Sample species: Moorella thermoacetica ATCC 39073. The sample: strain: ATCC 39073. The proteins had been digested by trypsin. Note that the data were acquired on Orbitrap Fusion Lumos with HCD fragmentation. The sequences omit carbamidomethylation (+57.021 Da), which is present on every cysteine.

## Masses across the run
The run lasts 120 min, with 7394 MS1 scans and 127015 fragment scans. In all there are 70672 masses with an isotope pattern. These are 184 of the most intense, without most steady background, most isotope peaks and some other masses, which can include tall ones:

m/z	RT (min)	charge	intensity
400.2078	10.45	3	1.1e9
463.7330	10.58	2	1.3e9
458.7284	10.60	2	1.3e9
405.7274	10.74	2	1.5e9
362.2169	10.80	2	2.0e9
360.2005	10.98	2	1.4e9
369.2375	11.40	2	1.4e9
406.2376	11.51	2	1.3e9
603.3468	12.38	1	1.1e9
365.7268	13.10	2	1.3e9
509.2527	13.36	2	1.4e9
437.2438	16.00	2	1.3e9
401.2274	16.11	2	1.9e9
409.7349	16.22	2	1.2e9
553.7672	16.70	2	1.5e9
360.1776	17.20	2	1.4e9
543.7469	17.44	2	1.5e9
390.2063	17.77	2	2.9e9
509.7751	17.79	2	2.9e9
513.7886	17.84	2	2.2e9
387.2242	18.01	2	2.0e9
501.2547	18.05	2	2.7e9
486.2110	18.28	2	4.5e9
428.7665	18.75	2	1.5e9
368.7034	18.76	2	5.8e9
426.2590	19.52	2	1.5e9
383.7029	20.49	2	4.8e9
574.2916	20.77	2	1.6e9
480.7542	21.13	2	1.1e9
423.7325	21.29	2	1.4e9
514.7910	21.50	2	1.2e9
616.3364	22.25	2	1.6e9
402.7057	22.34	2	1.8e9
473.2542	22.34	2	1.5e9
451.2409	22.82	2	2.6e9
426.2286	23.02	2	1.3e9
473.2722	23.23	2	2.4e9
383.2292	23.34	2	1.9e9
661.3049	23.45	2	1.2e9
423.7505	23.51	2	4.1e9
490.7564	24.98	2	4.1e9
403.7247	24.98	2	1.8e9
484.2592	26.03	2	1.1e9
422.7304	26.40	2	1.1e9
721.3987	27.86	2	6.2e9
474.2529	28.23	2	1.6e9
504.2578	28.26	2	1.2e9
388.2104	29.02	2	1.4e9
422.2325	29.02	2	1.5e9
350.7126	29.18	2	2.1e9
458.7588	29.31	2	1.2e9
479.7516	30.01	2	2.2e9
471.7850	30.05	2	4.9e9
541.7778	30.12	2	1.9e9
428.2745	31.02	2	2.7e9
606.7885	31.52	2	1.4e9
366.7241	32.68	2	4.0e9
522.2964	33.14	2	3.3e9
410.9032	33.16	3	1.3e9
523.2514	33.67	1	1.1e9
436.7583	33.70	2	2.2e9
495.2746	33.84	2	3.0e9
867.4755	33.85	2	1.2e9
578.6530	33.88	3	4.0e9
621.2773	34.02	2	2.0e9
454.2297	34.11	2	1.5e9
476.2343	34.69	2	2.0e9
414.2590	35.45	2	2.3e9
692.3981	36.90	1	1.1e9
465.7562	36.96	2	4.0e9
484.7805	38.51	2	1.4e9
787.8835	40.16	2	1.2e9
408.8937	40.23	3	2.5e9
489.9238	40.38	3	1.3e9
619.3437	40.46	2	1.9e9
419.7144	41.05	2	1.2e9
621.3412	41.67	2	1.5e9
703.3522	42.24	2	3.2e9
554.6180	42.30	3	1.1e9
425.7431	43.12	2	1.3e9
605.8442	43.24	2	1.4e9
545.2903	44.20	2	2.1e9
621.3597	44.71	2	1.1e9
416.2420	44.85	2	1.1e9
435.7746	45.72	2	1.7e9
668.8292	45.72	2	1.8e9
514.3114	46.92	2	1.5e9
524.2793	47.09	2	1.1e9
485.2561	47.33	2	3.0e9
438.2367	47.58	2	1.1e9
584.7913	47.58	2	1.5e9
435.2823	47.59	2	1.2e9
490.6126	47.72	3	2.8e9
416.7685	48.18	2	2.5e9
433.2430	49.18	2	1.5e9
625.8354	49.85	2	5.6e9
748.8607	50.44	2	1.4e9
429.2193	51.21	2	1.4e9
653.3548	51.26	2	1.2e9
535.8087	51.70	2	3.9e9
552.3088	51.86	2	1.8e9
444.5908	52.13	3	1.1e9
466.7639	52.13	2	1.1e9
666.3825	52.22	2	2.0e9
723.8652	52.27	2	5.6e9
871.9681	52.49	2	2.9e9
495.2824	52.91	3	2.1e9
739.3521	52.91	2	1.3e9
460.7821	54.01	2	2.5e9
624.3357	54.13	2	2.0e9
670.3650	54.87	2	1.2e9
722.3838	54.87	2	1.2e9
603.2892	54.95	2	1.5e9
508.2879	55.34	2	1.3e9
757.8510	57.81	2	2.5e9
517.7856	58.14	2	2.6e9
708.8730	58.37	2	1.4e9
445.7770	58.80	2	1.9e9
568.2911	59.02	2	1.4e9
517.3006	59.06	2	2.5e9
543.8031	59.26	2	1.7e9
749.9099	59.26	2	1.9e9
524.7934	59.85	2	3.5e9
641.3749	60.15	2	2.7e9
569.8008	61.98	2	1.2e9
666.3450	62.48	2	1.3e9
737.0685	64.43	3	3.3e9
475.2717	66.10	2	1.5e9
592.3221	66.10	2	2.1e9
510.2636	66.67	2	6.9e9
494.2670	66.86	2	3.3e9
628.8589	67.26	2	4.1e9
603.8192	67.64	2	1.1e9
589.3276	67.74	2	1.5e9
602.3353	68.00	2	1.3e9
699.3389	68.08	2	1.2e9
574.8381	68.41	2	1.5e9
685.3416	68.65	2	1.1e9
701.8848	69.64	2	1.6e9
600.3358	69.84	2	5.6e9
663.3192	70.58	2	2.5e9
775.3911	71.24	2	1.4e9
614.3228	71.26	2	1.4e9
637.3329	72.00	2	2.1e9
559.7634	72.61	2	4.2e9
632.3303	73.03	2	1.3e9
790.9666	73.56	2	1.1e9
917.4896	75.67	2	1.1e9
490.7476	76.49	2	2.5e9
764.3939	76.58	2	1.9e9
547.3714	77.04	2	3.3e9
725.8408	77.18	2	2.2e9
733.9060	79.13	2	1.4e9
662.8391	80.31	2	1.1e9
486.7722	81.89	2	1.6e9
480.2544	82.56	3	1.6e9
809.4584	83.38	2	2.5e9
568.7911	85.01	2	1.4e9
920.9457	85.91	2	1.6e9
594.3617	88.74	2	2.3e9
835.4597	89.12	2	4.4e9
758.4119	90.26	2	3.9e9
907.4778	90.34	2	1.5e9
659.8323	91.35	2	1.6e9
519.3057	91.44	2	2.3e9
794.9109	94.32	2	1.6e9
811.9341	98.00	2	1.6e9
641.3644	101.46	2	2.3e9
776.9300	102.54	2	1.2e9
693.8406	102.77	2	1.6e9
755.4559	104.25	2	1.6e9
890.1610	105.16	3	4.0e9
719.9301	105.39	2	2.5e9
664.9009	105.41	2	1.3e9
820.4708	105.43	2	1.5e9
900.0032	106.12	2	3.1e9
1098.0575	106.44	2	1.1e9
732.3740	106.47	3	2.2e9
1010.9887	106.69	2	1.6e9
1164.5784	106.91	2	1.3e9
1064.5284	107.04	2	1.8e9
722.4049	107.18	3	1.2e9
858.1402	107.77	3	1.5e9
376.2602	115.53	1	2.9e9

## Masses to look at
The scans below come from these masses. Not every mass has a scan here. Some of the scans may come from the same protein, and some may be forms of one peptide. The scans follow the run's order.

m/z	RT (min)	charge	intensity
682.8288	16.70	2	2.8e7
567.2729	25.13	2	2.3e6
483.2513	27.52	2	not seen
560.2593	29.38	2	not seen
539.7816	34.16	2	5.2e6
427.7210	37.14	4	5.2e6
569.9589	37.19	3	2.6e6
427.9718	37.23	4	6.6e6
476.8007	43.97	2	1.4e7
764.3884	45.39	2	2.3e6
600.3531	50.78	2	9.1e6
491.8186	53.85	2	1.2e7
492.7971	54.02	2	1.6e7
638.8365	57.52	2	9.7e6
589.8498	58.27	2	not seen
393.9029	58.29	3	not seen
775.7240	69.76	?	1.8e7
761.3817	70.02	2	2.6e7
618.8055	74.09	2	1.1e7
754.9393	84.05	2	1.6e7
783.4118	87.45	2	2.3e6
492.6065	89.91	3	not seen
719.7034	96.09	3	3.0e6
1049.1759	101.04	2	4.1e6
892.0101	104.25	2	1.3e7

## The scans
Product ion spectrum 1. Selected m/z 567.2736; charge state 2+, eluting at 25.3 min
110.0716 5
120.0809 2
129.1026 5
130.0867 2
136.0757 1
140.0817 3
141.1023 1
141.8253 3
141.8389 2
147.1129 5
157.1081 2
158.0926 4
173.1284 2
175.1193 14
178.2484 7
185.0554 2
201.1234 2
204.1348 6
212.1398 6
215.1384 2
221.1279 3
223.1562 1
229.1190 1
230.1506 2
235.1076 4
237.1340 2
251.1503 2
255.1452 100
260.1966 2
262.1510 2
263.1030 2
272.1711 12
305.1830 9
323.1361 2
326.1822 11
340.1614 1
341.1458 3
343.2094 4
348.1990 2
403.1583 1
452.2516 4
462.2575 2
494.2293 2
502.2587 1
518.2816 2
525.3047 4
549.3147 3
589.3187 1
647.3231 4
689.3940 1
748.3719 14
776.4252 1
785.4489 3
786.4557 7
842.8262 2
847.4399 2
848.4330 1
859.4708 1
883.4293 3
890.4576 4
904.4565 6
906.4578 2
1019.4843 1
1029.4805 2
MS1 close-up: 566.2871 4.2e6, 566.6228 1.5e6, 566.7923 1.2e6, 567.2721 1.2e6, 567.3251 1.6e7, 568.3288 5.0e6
Match: NDGVTEEELK, 0.90
Protein: Protease 3 (ptrA, A0A1J5NJX6, Neomoorella thermoacetica)
Fragment assignments:
147.1129 → y1
260.1966 → y2
518.2816 → y4
647.3231 → y5
748.3719 → y6
847.4399 → y7
904.4565 → y8
1019.4843 → y9
129.1026 → y1-18
130.0867 → y1-17

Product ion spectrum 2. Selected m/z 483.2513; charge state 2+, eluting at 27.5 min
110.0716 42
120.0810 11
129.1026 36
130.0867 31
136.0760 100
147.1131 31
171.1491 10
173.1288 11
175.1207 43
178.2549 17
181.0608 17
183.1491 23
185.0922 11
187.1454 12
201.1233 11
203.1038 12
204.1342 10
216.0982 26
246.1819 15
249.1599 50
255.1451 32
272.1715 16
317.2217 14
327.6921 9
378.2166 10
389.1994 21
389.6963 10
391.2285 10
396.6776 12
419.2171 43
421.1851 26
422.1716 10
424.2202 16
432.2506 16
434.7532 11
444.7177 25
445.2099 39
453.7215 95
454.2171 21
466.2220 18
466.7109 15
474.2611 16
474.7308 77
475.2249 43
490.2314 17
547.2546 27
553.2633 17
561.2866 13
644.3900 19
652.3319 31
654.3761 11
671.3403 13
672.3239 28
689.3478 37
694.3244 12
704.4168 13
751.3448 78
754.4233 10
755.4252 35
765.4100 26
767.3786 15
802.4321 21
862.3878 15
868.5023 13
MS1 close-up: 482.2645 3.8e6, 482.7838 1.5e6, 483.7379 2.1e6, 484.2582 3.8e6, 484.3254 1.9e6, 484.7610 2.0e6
Match: YLQEN[Deamidated]GLK, 0.98
Protein: 1,2-diacylglycerol 3-glucosyltransferase (Moth_1133, Q2RJE2)
Fragment assignments:
147.1131 → y1
317.2217 → y3
432.2506 → y4
561.2866 → y5
689.3478 → y6
802.4321 → y7
129.1026 → y1-18
130.0867 → y1-17
671.3403 → y6-18
672.3239 → y6-17
249.1599 → a2
474.7308 → p-17^2
136.0760 → Y immonium

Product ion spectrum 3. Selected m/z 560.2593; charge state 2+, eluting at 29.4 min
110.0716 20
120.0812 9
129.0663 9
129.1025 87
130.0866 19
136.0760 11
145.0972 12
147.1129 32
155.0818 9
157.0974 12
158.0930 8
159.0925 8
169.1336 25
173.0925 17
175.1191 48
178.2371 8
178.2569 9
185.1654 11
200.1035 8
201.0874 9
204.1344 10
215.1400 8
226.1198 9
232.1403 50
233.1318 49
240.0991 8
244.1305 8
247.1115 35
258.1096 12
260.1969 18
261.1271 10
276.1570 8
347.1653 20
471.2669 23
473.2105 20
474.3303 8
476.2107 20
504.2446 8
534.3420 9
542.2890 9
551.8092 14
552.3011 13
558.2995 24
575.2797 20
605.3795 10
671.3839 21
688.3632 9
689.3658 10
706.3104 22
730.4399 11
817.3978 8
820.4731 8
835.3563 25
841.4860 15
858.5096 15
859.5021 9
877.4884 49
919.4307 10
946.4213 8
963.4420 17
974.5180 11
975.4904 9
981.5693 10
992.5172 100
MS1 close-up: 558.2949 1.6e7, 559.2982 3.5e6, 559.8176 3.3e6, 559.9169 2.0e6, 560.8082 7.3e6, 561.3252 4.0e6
Match: GVQEMVEDGR, 0.99
Protein: 1,2-diacylglycerol 3-glucosyltransferase (Moth_1133, Q2RJE2)
Fragment assignments:
175.1191 → y1
232.1403 → y2
347.1653 → y3
476.2107 → y4
575.2797 → y5
706.3104 → y6
835.3563 → y7
157.0974 → b2
158.0930 → y1-17
473.2105 → y8-18^2
129.1025 → a2

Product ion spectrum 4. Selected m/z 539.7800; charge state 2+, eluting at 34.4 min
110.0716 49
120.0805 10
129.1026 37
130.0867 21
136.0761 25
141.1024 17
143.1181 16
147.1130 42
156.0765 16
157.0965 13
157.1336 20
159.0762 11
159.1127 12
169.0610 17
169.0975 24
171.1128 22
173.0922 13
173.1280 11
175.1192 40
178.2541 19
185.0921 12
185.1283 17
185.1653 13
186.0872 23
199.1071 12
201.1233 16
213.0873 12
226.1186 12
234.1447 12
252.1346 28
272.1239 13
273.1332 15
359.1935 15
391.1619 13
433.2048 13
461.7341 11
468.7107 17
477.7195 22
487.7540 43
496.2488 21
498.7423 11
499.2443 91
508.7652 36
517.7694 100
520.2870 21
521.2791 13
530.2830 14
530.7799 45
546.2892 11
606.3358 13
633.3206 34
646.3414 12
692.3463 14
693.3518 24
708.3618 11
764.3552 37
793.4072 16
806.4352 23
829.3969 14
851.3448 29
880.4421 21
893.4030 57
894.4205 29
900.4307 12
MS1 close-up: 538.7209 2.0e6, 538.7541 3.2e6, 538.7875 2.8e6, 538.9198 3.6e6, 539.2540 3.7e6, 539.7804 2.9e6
Match: TPSFTVSPDK, 0.90
Protein: DNA primase (dnaG, Q2RKT6)
Fragment assignments:
147.1130 → y1
359.1935 → y3
646.3414 → y6
793.4072 → y7
880.4421 → y8
199.1071 → b2
433.2048 → b4
633.3206 → b6
129.1026 → y1-18
130.0867 → y1-17
171.1128 → a2
120.0805 → F immonium

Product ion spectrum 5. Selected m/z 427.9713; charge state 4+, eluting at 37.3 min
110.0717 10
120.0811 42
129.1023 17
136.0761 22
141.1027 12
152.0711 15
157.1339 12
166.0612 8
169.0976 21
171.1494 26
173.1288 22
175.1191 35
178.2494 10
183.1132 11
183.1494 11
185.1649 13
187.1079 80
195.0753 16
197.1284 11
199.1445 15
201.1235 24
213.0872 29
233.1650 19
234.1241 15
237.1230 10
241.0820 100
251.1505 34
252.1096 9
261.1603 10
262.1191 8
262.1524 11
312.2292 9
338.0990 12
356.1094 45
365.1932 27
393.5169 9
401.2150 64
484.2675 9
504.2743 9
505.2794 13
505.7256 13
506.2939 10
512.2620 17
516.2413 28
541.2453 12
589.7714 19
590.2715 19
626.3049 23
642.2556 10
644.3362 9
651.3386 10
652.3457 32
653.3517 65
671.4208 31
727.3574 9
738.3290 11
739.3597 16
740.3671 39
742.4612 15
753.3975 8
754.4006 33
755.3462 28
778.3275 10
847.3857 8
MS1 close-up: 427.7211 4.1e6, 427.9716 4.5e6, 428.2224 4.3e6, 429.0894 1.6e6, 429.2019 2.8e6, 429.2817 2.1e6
Match: VVIFAPAYGHHDPER selected as M+1, 0.99
Protein: 1,2-diacylglycerol 3-glucosyltransferase (Moth_1133, Q2RJE2)
Fragment assignments:
175.1191 → y1
401.2150 → y3
516.2413 → y4
847.3857 → y7
505.7256 → y8^2
541.2453 → y9^2
589.7714 → y10^2
393.5169 → y10^3
199.1445 → b2
312.2292 → b3
171.1494 → a2
110.0717 → H immonium
120.0811 → F immonium
136.0761 → Y immonium
590.2715 → y10^2+i

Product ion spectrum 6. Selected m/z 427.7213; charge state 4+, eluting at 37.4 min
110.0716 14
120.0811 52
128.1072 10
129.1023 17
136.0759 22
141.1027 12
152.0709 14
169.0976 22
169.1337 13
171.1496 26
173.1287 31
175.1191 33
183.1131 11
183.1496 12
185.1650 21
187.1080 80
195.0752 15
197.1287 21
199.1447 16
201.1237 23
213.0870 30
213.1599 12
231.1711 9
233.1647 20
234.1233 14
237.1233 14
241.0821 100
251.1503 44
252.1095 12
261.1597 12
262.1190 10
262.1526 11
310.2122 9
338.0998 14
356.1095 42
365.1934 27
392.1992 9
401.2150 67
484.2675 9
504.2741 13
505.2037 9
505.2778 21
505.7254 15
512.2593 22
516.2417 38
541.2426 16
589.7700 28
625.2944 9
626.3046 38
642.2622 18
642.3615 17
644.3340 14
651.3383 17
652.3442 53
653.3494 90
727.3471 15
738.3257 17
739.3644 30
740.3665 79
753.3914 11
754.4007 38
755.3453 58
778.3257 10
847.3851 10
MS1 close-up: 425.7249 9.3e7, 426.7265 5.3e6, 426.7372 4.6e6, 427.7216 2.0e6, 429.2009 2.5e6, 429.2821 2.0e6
Match: VVIFAPAYGHHDPER, 0.99
Protein: 1,2-diacylglycerol 3-glucosyltransferase (Moth_1133, Q2RJE2)
Fragment assignments:
175.1191 → y1
401.2150 → y3
516.2417 → y4
847.3851 → y7
505.7254 → y8^2
541.2426 → y9^2
589.7700 → y10^2
625.2944 → y11^2
199.1447 → b2
171.1496 → a2
110.0716 → H immonium
120.0811 → F immonium
136.0759 → Y immonium

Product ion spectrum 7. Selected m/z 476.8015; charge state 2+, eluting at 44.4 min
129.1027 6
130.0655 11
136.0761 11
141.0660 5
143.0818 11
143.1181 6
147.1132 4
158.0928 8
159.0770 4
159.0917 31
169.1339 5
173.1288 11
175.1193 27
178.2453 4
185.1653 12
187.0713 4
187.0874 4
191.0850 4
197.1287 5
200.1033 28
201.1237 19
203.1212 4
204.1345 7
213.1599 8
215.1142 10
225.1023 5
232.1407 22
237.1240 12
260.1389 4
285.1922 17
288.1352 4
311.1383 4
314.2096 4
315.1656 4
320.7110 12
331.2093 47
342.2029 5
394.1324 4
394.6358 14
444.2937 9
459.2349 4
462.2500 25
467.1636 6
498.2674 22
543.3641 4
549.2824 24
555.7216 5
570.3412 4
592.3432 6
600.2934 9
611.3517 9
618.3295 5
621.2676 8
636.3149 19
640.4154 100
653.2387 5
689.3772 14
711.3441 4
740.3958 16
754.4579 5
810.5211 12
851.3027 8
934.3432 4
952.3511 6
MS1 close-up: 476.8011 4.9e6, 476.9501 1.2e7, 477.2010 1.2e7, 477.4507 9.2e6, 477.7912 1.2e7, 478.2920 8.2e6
Match: AAGLPVVAVR, 0.99
Protein: 1,2-diacylglycerol 3-glucosyltransferase (Moth_1133, Q2RJE2)
Fragment assignments:
175.1193 → y1
444.2937 → y4
543.3641 → y5
640.4154 → y6
320.7110 → y6^2
810.5211 → y8
143.0818 → b2
200.1033 → b3
158.0928 → y1-17
Probably co-isolated: VLELPPER/2 at m/z 476.78, with b2 213.1599, b3 342.2029, y4 498.2674, y5 611.3517, y6 740.3958

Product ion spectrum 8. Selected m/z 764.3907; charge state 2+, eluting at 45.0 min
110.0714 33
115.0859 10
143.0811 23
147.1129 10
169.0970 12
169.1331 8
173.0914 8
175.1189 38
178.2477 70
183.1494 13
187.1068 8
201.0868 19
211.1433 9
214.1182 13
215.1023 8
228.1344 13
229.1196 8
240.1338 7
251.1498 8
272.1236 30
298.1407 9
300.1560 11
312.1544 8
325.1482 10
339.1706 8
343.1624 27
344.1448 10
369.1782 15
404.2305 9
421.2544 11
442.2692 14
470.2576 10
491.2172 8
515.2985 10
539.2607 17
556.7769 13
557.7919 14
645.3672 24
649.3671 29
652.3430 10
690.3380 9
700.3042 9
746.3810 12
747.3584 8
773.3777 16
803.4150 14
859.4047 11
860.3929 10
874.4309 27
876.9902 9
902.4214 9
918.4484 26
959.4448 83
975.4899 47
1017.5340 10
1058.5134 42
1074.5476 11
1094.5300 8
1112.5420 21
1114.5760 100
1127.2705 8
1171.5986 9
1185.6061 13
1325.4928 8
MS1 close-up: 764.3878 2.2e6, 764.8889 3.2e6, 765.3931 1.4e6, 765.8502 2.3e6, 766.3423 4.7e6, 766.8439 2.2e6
Match: AGVELVGEEETPAAR, 0.98
Protein: DNA primase (dnaG, Q2RKT6)
Fragment assignments:
175.1189 → y1
515.2985 → y5
773.3777 → y7
902.4214 → y8
959.4448 → y9
1058.5134 → y10
1171.5986 → y11
228.1344 → b3
470.2576 → b5
339.1706 → b4-18
442.2692 → a5
240.1338 → PAA internal
Probably co-isolated: AATTGHLVLTTLHTNDAAGAVTR/3 at m/z 764.40, with b2 143.0811, b6 539.2607, y7 645.3672, b7 652.3430, y10 975.4899, y11 1112.5420

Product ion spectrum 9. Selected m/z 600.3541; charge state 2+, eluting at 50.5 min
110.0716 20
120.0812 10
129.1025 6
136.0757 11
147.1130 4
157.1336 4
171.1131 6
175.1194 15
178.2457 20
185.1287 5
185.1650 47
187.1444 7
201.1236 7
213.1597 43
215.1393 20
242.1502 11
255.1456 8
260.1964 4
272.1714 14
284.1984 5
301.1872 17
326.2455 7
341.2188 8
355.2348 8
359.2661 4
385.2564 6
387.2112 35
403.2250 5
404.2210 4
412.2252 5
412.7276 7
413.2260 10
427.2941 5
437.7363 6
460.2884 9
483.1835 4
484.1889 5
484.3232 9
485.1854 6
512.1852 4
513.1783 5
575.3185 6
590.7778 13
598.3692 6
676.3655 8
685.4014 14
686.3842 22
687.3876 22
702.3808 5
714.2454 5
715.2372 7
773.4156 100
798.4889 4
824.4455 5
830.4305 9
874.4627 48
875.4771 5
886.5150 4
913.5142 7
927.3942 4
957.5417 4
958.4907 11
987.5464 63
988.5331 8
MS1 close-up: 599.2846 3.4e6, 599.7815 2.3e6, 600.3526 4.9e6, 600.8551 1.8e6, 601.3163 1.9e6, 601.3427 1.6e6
Match: LVITPTDTIAR, 0.99
Protein: 1,2-diacylglycerol 3-glucosyltransferase (Moth_1133, Q2RJE2)
Fragment assignments:
175.1194 → y1
460.2884 → y4
575.3185 → y5
676.3655 → y6
773.4156 → y7
387.2112 → y7^2
874.4627 → y8
437.7363 → y8^2
987.5464 → y9
213.1597 → b2
326.2455 → b3
427.2941 → b4
185.1650 → a2
157.1336 → IA-28 internal
185.1287 → IA internal
187.1444 → IT-28 internal
215.1393 → IT internal

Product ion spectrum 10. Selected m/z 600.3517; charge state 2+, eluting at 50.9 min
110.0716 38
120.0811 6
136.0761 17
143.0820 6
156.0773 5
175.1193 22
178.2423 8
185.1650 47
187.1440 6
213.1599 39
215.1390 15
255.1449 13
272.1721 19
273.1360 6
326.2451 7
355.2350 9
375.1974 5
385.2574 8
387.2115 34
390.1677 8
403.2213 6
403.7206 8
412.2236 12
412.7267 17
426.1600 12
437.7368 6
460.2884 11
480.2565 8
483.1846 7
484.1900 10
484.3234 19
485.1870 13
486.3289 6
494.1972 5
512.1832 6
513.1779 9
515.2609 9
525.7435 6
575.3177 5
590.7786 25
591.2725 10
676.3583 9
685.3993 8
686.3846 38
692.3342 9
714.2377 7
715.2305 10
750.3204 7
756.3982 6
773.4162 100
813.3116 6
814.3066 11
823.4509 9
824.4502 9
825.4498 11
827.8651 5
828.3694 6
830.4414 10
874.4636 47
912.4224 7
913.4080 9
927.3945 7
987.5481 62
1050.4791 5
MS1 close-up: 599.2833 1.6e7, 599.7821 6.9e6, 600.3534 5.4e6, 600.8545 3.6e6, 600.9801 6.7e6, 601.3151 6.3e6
Same precursor as scan 9 and at about the same time. Shared peaks include that scan's y4, y5, y6, y7, y7^2, y8, y8^2 and y9.
Match: LVITPTDTIAR, 0.99
Protein: 1,2-diacylglycerol 3-glucosyltransferase (Moth_1133, Q2RJE2)
Fragment assignments:
175.1193 → y1
460.2884 → y4
575.3177 → y5
676.3583 → y6
773.4162 → y7
387.2115 → y7^2
874.4636 → y8
437.7368 → y8^2
987.5481 → y9
213.1599 → b2
326.2451 → b3
823.4509 → b8-18
185.1650 → a2
187.1440 → IT-28 internal
215.1390 → IT internal

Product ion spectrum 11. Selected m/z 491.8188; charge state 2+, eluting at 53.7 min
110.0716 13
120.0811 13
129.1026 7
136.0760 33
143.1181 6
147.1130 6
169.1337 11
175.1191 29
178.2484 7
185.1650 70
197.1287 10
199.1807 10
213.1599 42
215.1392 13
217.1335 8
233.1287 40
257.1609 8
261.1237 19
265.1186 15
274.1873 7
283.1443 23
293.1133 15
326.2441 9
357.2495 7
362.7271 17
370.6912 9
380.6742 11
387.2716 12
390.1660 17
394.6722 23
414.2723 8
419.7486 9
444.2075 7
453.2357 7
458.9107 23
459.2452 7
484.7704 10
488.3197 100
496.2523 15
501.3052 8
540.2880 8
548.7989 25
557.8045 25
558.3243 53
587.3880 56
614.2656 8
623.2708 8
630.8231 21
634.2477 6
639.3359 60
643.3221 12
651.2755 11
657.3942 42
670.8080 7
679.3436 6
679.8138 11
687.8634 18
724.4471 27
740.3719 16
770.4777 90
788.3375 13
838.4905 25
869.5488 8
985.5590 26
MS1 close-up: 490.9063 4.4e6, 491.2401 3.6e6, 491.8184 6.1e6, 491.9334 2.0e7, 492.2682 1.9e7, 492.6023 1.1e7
Match: LVLVGSGPLK, 0.99
Protein: 1,2-diacylglycerol 3-glucosyltransferase (Moth_1133, Q2RJE2)
Fragment assignments:
147.1130 → y1
357.2495 → y3
414.2723 → y4
501.3052 → y5
558.3243 → y6
657.3942 → y7
770.4777 → y8
869.5488 → y9
213.1599 → b2
326.2441 → b3
129.1026 → y1-18
185.1650 → a2
Probably co-isolated: VPYEFNHVTIVR/3 at m/z 491.93, with y1 175.1191, b2 197.1287, y2 274.1873, y3 387.2716, y4 488.3197, y5 587.3880, y6 724.4471, y7 838.4905, y8 985.5590

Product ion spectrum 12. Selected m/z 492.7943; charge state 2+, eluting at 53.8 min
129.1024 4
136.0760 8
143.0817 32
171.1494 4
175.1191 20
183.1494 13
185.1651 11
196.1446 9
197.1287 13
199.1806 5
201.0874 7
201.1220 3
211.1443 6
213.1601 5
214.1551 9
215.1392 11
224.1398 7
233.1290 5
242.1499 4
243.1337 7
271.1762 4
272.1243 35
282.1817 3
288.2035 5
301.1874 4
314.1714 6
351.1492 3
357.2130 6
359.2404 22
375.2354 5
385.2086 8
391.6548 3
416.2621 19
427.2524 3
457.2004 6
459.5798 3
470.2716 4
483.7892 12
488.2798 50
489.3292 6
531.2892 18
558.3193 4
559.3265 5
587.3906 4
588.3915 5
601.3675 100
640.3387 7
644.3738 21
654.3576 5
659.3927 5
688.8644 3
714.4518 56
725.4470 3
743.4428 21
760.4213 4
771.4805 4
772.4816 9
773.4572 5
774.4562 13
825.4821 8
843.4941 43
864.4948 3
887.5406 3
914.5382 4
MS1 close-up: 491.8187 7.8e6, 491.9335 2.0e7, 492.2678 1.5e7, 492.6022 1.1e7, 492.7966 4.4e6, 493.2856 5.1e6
Match: QLVLDAGLR, 0.98
Protein: 1,2-diacylglycerol 3-glucosyltransferase (Moth_1133, Q2RJE2)
Fragment assignments:
175.1191 → y1
288.2035 → y2
416.2621 → y4
531.2892 → y5
644.3738 → y6
743.4428 → y7
242.1499 → b2
271.1762 → y2-17
224.1398 → b2-18
214.1551 → a2
483.7892 → p-18^2

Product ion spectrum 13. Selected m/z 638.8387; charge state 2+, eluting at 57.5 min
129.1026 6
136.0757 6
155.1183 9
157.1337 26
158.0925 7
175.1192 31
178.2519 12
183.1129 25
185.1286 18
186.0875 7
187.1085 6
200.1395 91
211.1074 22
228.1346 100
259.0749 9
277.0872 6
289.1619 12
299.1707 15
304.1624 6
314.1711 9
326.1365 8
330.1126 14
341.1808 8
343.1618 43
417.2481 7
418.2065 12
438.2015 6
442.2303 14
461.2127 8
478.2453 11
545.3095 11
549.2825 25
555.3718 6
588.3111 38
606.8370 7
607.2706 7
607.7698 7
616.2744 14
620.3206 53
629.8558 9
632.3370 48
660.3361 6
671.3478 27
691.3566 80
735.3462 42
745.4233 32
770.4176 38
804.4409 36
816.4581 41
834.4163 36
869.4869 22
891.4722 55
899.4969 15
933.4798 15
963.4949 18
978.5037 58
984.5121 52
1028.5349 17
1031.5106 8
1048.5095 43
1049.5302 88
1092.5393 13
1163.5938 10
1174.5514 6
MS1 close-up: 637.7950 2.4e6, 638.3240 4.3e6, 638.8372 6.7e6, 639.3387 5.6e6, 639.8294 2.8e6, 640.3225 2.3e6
Match: LNASSLAAATMAR, 0.99
Protein: 1,2-diacylglycerol 3-glucosyltransferase (Moth_1133, Q2RJE2)
Fragment assignments:
175.1192 → y1
478.2453 → y4
549.2825 → y5
620.3206 → y6
691.3566 → y7
804.4409 → y8
891.4722 → y9
978.5037 → y10
1163.5938 → y12
228.1346 → b2
299.1707 → b3
158.0925 → y1-17
211.1074 → b2-17
200.1395 → a2
157.1337 → LA-28 internal
185.1286 → LA internal
186.0875 → NA internal

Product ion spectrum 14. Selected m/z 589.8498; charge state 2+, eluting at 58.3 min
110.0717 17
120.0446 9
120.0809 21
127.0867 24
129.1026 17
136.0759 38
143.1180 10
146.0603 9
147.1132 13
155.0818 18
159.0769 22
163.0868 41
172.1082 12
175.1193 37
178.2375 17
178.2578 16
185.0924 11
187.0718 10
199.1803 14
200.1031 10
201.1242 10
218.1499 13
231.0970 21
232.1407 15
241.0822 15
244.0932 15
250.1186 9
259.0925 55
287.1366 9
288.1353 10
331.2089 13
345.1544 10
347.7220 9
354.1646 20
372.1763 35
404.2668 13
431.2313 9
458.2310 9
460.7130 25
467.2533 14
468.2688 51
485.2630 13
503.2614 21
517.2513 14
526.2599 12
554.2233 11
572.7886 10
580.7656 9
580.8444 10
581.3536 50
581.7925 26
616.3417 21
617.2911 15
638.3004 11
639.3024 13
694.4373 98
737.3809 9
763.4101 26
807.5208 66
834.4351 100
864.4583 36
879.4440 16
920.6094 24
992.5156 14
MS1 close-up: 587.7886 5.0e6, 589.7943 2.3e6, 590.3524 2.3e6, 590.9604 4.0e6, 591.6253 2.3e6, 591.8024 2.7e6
Match: EEIILLHVGR, 0.99
Protein: 1,2-diacylglycerol 3-glucosyltransferase (Moth_1133, Q2RJE2)
Fragment assignments:
175.1193 → y1
232.1407 → y2
331.2089 → y3
468.2688 → y4
581.3536 → y5
694.4373 → y6
347.7220 → y6^2
807.5208 → y7
404.2668 → y7^2
920.6094 → y8
259.0925 → b2
372.1763 → b3
485.2630 → b4
241.0822 → b2-18
354.1646 → b3-18
467.2533 → b4-18
231.0970 → a2
580.8444 → p-18^2
110.0717 → H immonium
Probably co-isolated: DAGATFIVNDR/2 at m/z 589.79, with b2 187.0718, b3 244.0932, y4 503.2614, y5 616.3417, y6 763.4101, y7 864.4583, y9 992.5156

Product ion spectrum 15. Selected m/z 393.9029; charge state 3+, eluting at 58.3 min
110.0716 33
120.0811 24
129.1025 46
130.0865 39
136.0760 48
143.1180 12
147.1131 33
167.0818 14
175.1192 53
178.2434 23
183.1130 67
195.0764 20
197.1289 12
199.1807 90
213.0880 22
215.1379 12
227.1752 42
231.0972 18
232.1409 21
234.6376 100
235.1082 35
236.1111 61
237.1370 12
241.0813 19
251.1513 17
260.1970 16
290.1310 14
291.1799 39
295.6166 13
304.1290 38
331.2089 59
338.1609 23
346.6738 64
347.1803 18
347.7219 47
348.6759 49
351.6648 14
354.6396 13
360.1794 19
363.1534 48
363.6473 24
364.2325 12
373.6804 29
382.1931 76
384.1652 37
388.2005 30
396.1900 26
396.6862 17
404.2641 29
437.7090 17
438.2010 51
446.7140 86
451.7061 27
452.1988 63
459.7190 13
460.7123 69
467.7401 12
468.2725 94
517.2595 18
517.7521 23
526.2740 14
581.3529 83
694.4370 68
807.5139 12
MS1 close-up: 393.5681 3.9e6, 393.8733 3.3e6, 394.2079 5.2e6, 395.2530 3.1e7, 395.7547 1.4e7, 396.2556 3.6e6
Match: EEIILLHVGR selected as M+1, 0.99
Protein: 1,2-diacylglycerol 3-glucosyltransferase (Moth_1133, Q2RJE2)
Fragment assignments:
175.1192 → y1
232.1409 → y2
331.2089 → y3
468.2725 → y4
234.6376 → y4^2
581.3529 → y5
291.1799 → y5^2
694.4370 → y6
347.7219 → y6^2
807.5139 → y7
404.2641 → y7^2
241.0813 → b2-18
231.0972 → a2
364.2325 → LLH internal
110.0716 → H immonium

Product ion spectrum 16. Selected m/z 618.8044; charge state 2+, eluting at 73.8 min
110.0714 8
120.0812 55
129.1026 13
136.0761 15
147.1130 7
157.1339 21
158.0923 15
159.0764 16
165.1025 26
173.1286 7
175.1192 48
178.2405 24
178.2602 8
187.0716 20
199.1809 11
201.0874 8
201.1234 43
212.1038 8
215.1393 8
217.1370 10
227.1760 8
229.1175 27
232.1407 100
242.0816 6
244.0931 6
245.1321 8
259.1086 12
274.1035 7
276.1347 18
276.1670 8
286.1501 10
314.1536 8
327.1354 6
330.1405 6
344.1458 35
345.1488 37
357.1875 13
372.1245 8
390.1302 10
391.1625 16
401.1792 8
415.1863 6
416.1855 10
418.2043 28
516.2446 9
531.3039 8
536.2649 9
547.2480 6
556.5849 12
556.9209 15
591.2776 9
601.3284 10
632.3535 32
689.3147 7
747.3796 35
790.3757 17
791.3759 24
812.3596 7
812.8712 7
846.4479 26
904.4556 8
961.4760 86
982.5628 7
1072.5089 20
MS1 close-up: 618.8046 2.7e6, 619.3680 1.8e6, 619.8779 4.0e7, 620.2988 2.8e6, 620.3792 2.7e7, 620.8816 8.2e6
Match: FQDVDTGWLR, 0.99
Protein: 1,2-diacylglycerol 3-glucosyltransferase (Moth_1133, Q2RJE2)
Fragment assignments:
175.1192 → y1
531.3039 → y4
632.3535 → y5
747.3796 → y6
846.4479 → y7
961.4760 → y8
276.1347 → b2
391.1625 → b3
158.0923 → y1-17
1072.5089 → y9-17
536.2649 → y9-18^2
259.1086 → b2-17
274.1035 → DTG internal
120.0812 → F immonium

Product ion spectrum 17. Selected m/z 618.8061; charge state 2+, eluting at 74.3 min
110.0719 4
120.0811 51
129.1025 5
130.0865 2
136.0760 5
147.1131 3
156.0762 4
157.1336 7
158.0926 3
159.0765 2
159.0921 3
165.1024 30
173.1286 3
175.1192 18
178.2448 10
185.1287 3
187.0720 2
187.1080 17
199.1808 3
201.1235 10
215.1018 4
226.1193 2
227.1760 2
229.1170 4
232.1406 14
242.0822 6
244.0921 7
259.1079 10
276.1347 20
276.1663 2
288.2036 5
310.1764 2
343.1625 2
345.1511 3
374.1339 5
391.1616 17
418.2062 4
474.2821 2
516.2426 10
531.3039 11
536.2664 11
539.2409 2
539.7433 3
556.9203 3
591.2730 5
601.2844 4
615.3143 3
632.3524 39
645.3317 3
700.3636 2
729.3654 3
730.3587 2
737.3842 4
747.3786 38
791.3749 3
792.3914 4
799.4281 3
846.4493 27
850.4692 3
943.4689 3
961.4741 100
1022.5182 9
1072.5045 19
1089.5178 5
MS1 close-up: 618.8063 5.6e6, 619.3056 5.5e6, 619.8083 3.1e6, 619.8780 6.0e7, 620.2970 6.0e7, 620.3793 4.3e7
Same precursor as scan 16. Recurring here: scan 16's b2, b3, y1, y4, y5, y6, y7 and y8.
Match: FQDVDTGWLR, 0.99
Protein: 1,2-diacylglycerol 3-glucosyltransferase (Moth_1133, Q2RJE2)
Fragment assignments:
175.1192 → y1
288.2036 → y2
474.2821 → y3
531.3039 → y4
632.3524 → y5
747.3786 → y6
846.4493 → y7
961.4741 → y8
276.1347 → b2
391.1616 → b3
158.0926 → y1-17
729.3654 → y6-18
730.3587 → y6-17
943.4689 → y8-18
1072.5045 → y9-17
536.2664 → y9-18^2
259.1079 → b2-17
374.1339 → b3-17
159.0765 → TG internal
187.1080 → DV-28 internal
215.1018 → DV internal
244.0921 → QD internal
343.1625 → QDV internal
120.0811 → F immonium
159.0921 → W immonium

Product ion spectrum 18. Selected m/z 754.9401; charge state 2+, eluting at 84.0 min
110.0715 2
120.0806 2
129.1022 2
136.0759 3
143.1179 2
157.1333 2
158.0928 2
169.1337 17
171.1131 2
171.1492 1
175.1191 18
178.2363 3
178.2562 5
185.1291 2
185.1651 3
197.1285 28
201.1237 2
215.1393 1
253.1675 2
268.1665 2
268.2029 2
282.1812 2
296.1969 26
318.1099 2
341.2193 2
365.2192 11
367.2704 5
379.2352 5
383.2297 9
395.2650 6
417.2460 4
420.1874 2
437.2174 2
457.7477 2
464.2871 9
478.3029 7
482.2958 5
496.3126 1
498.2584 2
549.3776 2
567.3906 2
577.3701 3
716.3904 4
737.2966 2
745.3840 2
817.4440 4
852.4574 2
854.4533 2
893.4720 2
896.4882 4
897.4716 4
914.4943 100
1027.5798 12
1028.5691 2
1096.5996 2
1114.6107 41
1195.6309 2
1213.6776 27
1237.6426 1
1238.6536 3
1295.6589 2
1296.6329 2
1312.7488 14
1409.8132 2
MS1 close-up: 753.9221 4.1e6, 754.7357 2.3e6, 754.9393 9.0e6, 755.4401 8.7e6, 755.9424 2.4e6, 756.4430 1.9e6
Match: VPVVSIPTGIELER, 0.99
Protein: 1,2-diacylglycerol 3-glucosyltransferase (Moth_1133, Q2RJE2)
Fragment assignments:
175.1191 → y1
417.2460 → y3
716.3904 → y6
817.4440 → y7
914.4943 → y8
457.7477 → y8^2
1027.5798 → y9
1114.6107 → y10
1213.6776 → y11
1312.7488 → y12
197.1285 → b2
296.1969 → b3
395.2650 → b4
482.2958 → b5
158.0928 → y1-17
896.4882 → y8-18
897.4716 → y8-17
1096.5996 → y10-18
464.2871 → b5-18
577.3701 → b6-18
169.1337 → a2
268.2029 → a3
367.2704 → a4
143.1179 → GI-28 internal
171.1131 → GI internal
201.1237 → SI internal
383.2297 → PVVS internal
496.3126 → PVVSI internal
498.2584 → PTGIE internal

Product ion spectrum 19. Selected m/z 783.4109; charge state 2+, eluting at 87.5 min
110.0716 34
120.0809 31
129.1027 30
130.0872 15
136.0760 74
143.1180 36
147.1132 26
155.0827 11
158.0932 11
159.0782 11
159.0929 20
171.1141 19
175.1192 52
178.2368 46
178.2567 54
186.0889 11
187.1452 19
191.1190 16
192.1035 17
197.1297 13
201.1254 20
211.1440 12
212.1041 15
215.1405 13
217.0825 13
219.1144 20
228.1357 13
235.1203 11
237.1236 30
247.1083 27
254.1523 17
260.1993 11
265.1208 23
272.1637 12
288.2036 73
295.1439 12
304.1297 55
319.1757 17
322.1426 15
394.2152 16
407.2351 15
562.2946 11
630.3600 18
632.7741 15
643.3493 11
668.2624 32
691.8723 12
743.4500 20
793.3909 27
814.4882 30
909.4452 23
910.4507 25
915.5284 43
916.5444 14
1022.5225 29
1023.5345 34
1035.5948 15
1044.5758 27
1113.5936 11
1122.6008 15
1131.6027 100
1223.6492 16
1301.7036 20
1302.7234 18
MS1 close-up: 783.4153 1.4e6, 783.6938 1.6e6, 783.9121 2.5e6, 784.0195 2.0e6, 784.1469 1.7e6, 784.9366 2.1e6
Match: YTGISETAILNDIR, 0.99
Protein: DNA primase (dnaG, Q2RKT6)
Fragment assignments:
175.1192 → y1
288.2036 → y2
630.3600 → y5
743.4500 → y6
814.4882 → y7
915.5284 → y8
1044.5758 → y9
1131.6027 → y10
1301.7036 → y12
265.1208 → b2
322.1426 → b3
158.0932 → y1-17
1113.5936 → y10-18
247.1083 → b2-18
304.1297 → b3-18
237.1236 → a2
143.1180 → GI-28 internal
159.0782 → TG internal
171.1141 → GI internal
201.1254 → IS internal
217.0825 → SE internal
228.1357 → LN internal
254.1523 → TGI-18 internal
272.1637 → TGI internal
136.0760 → Y immonium

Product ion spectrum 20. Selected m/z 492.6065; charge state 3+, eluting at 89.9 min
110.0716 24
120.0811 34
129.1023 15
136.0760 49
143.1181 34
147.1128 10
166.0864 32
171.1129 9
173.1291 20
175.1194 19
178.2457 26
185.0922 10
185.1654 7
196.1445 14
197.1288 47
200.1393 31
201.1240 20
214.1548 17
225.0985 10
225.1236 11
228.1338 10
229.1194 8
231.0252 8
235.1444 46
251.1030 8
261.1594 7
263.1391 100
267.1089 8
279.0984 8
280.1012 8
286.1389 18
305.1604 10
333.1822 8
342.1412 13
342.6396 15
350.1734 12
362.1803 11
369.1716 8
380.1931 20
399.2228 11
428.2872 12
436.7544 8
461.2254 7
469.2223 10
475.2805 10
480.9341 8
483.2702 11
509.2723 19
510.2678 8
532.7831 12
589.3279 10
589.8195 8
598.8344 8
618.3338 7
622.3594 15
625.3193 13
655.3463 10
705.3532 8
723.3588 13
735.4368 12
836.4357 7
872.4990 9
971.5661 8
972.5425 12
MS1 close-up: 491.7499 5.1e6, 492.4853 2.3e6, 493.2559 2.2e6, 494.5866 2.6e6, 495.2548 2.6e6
Match: QLGIDLIHVHSPF, 0.99
Protein: 1,2-diacylglycerol 3-glucosyltransferase (Moth_1133, Q2RJE2)
Fragment assignments:
166.0864 → y1
263.1391 → y2
350.1734 → y3
723.3588 → y6
362.1803 → y6^2
836.4357 → y7
532.7831 → y9^2
589.3279 → y10^2
469.2223 → y4-18
705.3532 → y6-18
225.1236 → b2-17
509.2723 → b5-18
622.3594 → b6-18
735.4368 → b7-18
872.4990 → b8-18
436.7544 → b8-18^2
971.5661 → b9-18
972.5425 → b9-17
598.8344 → b11-17^2
214.1548 → a2
286.1389 → GID internal
399.2228 → LGID internal
461.2254 → HVHS internal
110.0716 → H immonium
120.0811 → F immonium

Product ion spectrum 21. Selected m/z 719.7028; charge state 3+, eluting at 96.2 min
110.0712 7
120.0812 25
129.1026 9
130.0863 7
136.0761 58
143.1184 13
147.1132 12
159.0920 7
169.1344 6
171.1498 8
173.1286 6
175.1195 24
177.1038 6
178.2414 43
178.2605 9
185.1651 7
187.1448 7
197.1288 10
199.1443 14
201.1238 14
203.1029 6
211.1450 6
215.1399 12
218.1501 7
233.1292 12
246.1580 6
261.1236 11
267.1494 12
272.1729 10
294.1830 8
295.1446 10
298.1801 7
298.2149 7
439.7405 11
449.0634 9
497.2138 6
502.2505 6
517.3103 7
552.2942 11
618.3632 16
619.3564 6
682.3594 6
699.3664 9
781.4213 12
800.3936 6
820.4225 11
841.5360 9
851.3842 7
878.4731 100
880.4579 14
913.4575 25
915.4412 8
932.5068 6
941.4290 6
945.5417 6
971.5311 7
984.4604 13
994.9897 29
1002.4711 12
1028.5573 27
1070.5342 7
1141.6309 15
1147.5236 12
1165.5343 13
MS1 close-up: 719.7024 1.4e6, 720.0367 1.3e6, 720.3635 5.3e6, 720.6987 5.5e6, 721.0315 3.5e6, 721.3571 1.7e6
Match: MHIGIFTDSYLPYTSGVVR selected as M+1, 0.99
Protein: 1,2-diacylglycerol 3-glucosyltransferase (Moth_1133, Q2RJE2)
Fragment assignments:
175.1195 → y1
517.3103 → y5
618.3632 → y6
781.4213 → y7
878.4731 → y8
439.7405 → y8^2
552.2942 → b5
699.3664 → b6
915.4412 → b8
1002.4711 → b9
1165.5343 → b10
984.4604 → b9-18
1147.5236 → b10-18
171.1498 → VV-28 internal
199.1443 → VV internal
211.1450 → LP internal
233.1292 → PY-28 internal
261.1236 → PY internal
110.0712 → H immonium
120.0812 → F immonium
136.0761 → Y immonium

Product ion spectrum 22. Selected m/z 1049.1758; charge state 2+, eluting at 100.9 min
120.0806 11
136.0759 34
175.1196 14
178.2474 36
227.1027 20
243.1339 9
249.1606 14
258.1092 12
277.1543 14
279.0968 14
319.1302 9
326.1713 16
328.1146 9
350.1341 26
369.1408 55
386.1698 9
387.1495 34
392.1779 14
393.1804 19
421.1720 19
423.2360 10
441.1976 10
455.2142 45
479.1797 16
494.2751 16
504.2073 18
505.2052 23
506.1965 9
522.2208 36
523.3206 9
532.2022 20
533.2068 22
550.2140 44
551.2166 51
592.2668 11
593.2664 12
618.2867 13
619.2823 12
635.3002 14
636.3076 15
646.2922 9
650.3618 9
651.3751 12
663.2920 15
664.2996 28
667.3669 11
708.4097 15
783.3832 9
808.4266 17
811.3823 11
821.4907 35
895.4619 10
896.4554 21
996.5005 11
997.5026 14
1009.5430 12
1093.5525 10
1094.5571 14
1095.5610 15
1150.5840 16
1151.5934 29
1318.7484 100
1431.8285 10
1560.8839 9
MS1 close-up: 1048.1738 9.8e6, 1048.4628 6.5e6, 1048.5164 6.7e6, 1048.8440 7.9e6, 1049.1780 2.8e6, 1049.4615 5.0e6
Match: unknown
Some peaks fit a peptide that may have been co-isolated: IPDDLGTAVNVQTMAFGNM[Oxidation]GPTSGTGVAFTR/3 at m/z 1047.84, with y1 175.1196, b3 326.1713, y3 423.2360, b4 441.1976, y4 494.2751, y6 650.3618, b8 783.3832, y8 808.4266, y9 895.4619, b10 996.5005, b11 1095.5610, y12 1150.5840

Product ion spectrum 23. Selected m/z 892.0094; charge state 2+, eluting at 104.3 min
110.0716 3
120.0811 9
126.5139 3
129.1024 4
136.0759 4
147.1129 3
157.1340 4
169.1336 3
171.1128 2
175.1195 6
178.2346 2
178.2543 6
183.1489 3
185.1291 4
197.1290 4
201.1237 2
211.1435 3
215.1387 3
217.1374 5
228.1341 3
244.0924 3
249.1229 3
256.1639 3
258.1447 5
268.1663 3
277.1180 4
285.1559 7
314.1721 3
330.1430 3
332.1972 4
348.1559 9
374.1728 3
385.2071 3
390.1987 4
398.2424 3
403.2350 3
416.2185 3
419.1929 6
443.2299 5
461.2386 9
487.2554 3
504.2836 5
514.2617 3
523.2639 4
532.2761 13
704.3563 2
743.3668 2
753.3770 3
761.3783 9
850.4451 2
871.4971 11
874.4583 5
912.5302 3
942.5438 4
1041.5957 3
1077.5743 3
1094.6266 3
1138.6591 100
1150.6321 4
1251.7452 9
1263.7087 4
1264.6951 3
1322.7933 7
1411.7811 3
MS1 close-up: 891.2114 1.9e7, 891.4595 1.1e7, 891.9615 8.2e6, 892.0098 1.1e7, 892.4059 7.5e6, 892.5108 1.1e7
Match: EFALAIPVAPGLTNTLR, 0.99
Protein: 1,2-diacylglycerol 3-glucosyltransferase (Moth_1133, Q2RJE2)
Fragment assignments:
175.1195 → y1
871.4971 → y8
942.5438 → y9
1041.5957 → y10
1138.6591 → y11
1251.7452 → y12
1322.7933 → y13
277.1180 → b2
348.1559 → b3
461.2386 → b4
532.2761 → b5
912.5302 → b9
330.1430 → b3-18
443.2299 → b4-18
514.2617 → b5-18
249.1229 → a2
504.2836 → a5
157.1340 → AL-28 internal
169.1336 → PV-28 internal
171.1128 → VA internal
183.1489 → IP-28 internal
185.1291 → AL internal
197.1290 → PV internal
211.1435 → IP internal
215.1387 → LT internal
256.1639 → ALA internal
268.1663 → PVA internal
332.1972 → FAL internal
403.2350 → FALA internal
120.0811 → F immonium

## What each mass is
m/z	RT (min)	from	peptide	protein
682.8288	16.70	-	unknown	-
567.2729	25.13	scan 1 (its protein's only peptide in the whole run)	NDGVTEEELK	ptrA (rests on one peptide)
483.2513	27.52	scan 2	YLQEN[Deamidated]GLK	1,2-diacylglycerol 3-glucosyltransferase (Q2RJE2)
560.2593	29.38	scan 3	GVQEMVEDGR	1,2-diacylglycerol 3-glucosyltransferase (Q2RJE2)
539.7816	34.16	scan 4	TPSFTVSPDK	dnaG
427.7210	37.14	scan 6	VVIFAPAYGHHDPER	1,2-diacylglycerol 3-glucosyltransferase (Q2RJE2)
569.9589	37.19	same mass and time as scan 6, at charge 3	VVIFAPAYGHHDPER	1,2-diacylglycerol 3-glucosyltransferase (Q2RJE2)
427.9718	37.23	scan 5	VVIFAPAYGHHDPER selected as M+1	1,2-diacylglycerol 3-glucosyltransferase (Q2RJE2)
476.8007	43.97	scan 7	AAGLPVVAVR	1,2-diacylglycerol 3-glucosyltransferase (Q2RJE2)
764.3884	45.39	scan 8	AGVELVGEEETPAAR	dnaG
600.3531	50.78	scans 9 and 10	LVITPTDTIAR	1,2-diacylglycerol 3-glucosyltransferase (Q2RJE2)
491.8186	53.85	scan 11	LVLVGSGPLK	1,2-diacylglycerol 3-glucosyltransferase (Q2RJE2)
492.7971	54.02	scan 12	QLVLDAGLR	1,2-diacylglycerol 3-glucosyltransferase (Q2RJE2)
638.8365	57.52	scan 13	LNASSLAAATMAR	1,2-diacylglycerol 3-glucosyltransferase (Q2RJE2)
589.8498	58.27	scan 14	EEIILLHVGR	1,2-diacylglycerol 3-glucosyltransferase (Q2RJE2)
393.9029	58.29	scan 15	EEIILLHVGR selected as M+1	1,2-diacylglycerol 3-glucosyltransferase (Q2RJE2)
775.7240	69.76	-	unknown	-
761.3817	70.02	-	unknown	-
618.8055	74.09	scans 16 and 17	FQDVDTGWLR	1,2-diacylglycerol 3-glucosyltransferase (Q2RJE2)
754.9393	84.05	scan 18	VPVVSIPTGIELER	1,2-diacylglycerol 3-glucosyltransferase (Q2RJE2)
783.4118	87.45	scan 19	YTGISETAILNDIR	dnaG
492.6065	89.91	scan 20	QLGIDLIHVHSPF	1,2-diacylglycerol 3-glucosyltransferase (Q2RJE2)
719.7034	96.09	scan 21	MHIGIFTDSYLPYTSGVVR selected as M+1	1,2-diacylglycerol 3-glucosyltransferase (Q2RJE2)
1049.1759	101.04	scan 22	unknown	-
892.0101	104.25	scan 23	EFALAIPVAPGLTNTLR	1,2-diacylglycerol 3-glucosyltransferase (Q2RJE2)

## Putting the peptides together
- Scans 2, 3, 5, 6, 7, 9, 10, 11, 12, 13, 14, 15, 16, 17, 18, 20, 21 and 23: 14 peptides of 1,2-diacylglycerol 3-glucosyltransferase (Moth_1133, Q2RJE2). These scans cover residues 1-19, 35-49, 64-93, 149-191, 199-208, 234-243, 298-307, 310-319, 337-345 and 354-366 of its 377 residues.
- Scans 4, 8 and 19: 3 peptides of DNA primase (dnaG, Q2RKT6). These scans cover residues 47-56, 93-107 and 416-429 of its 605 residues.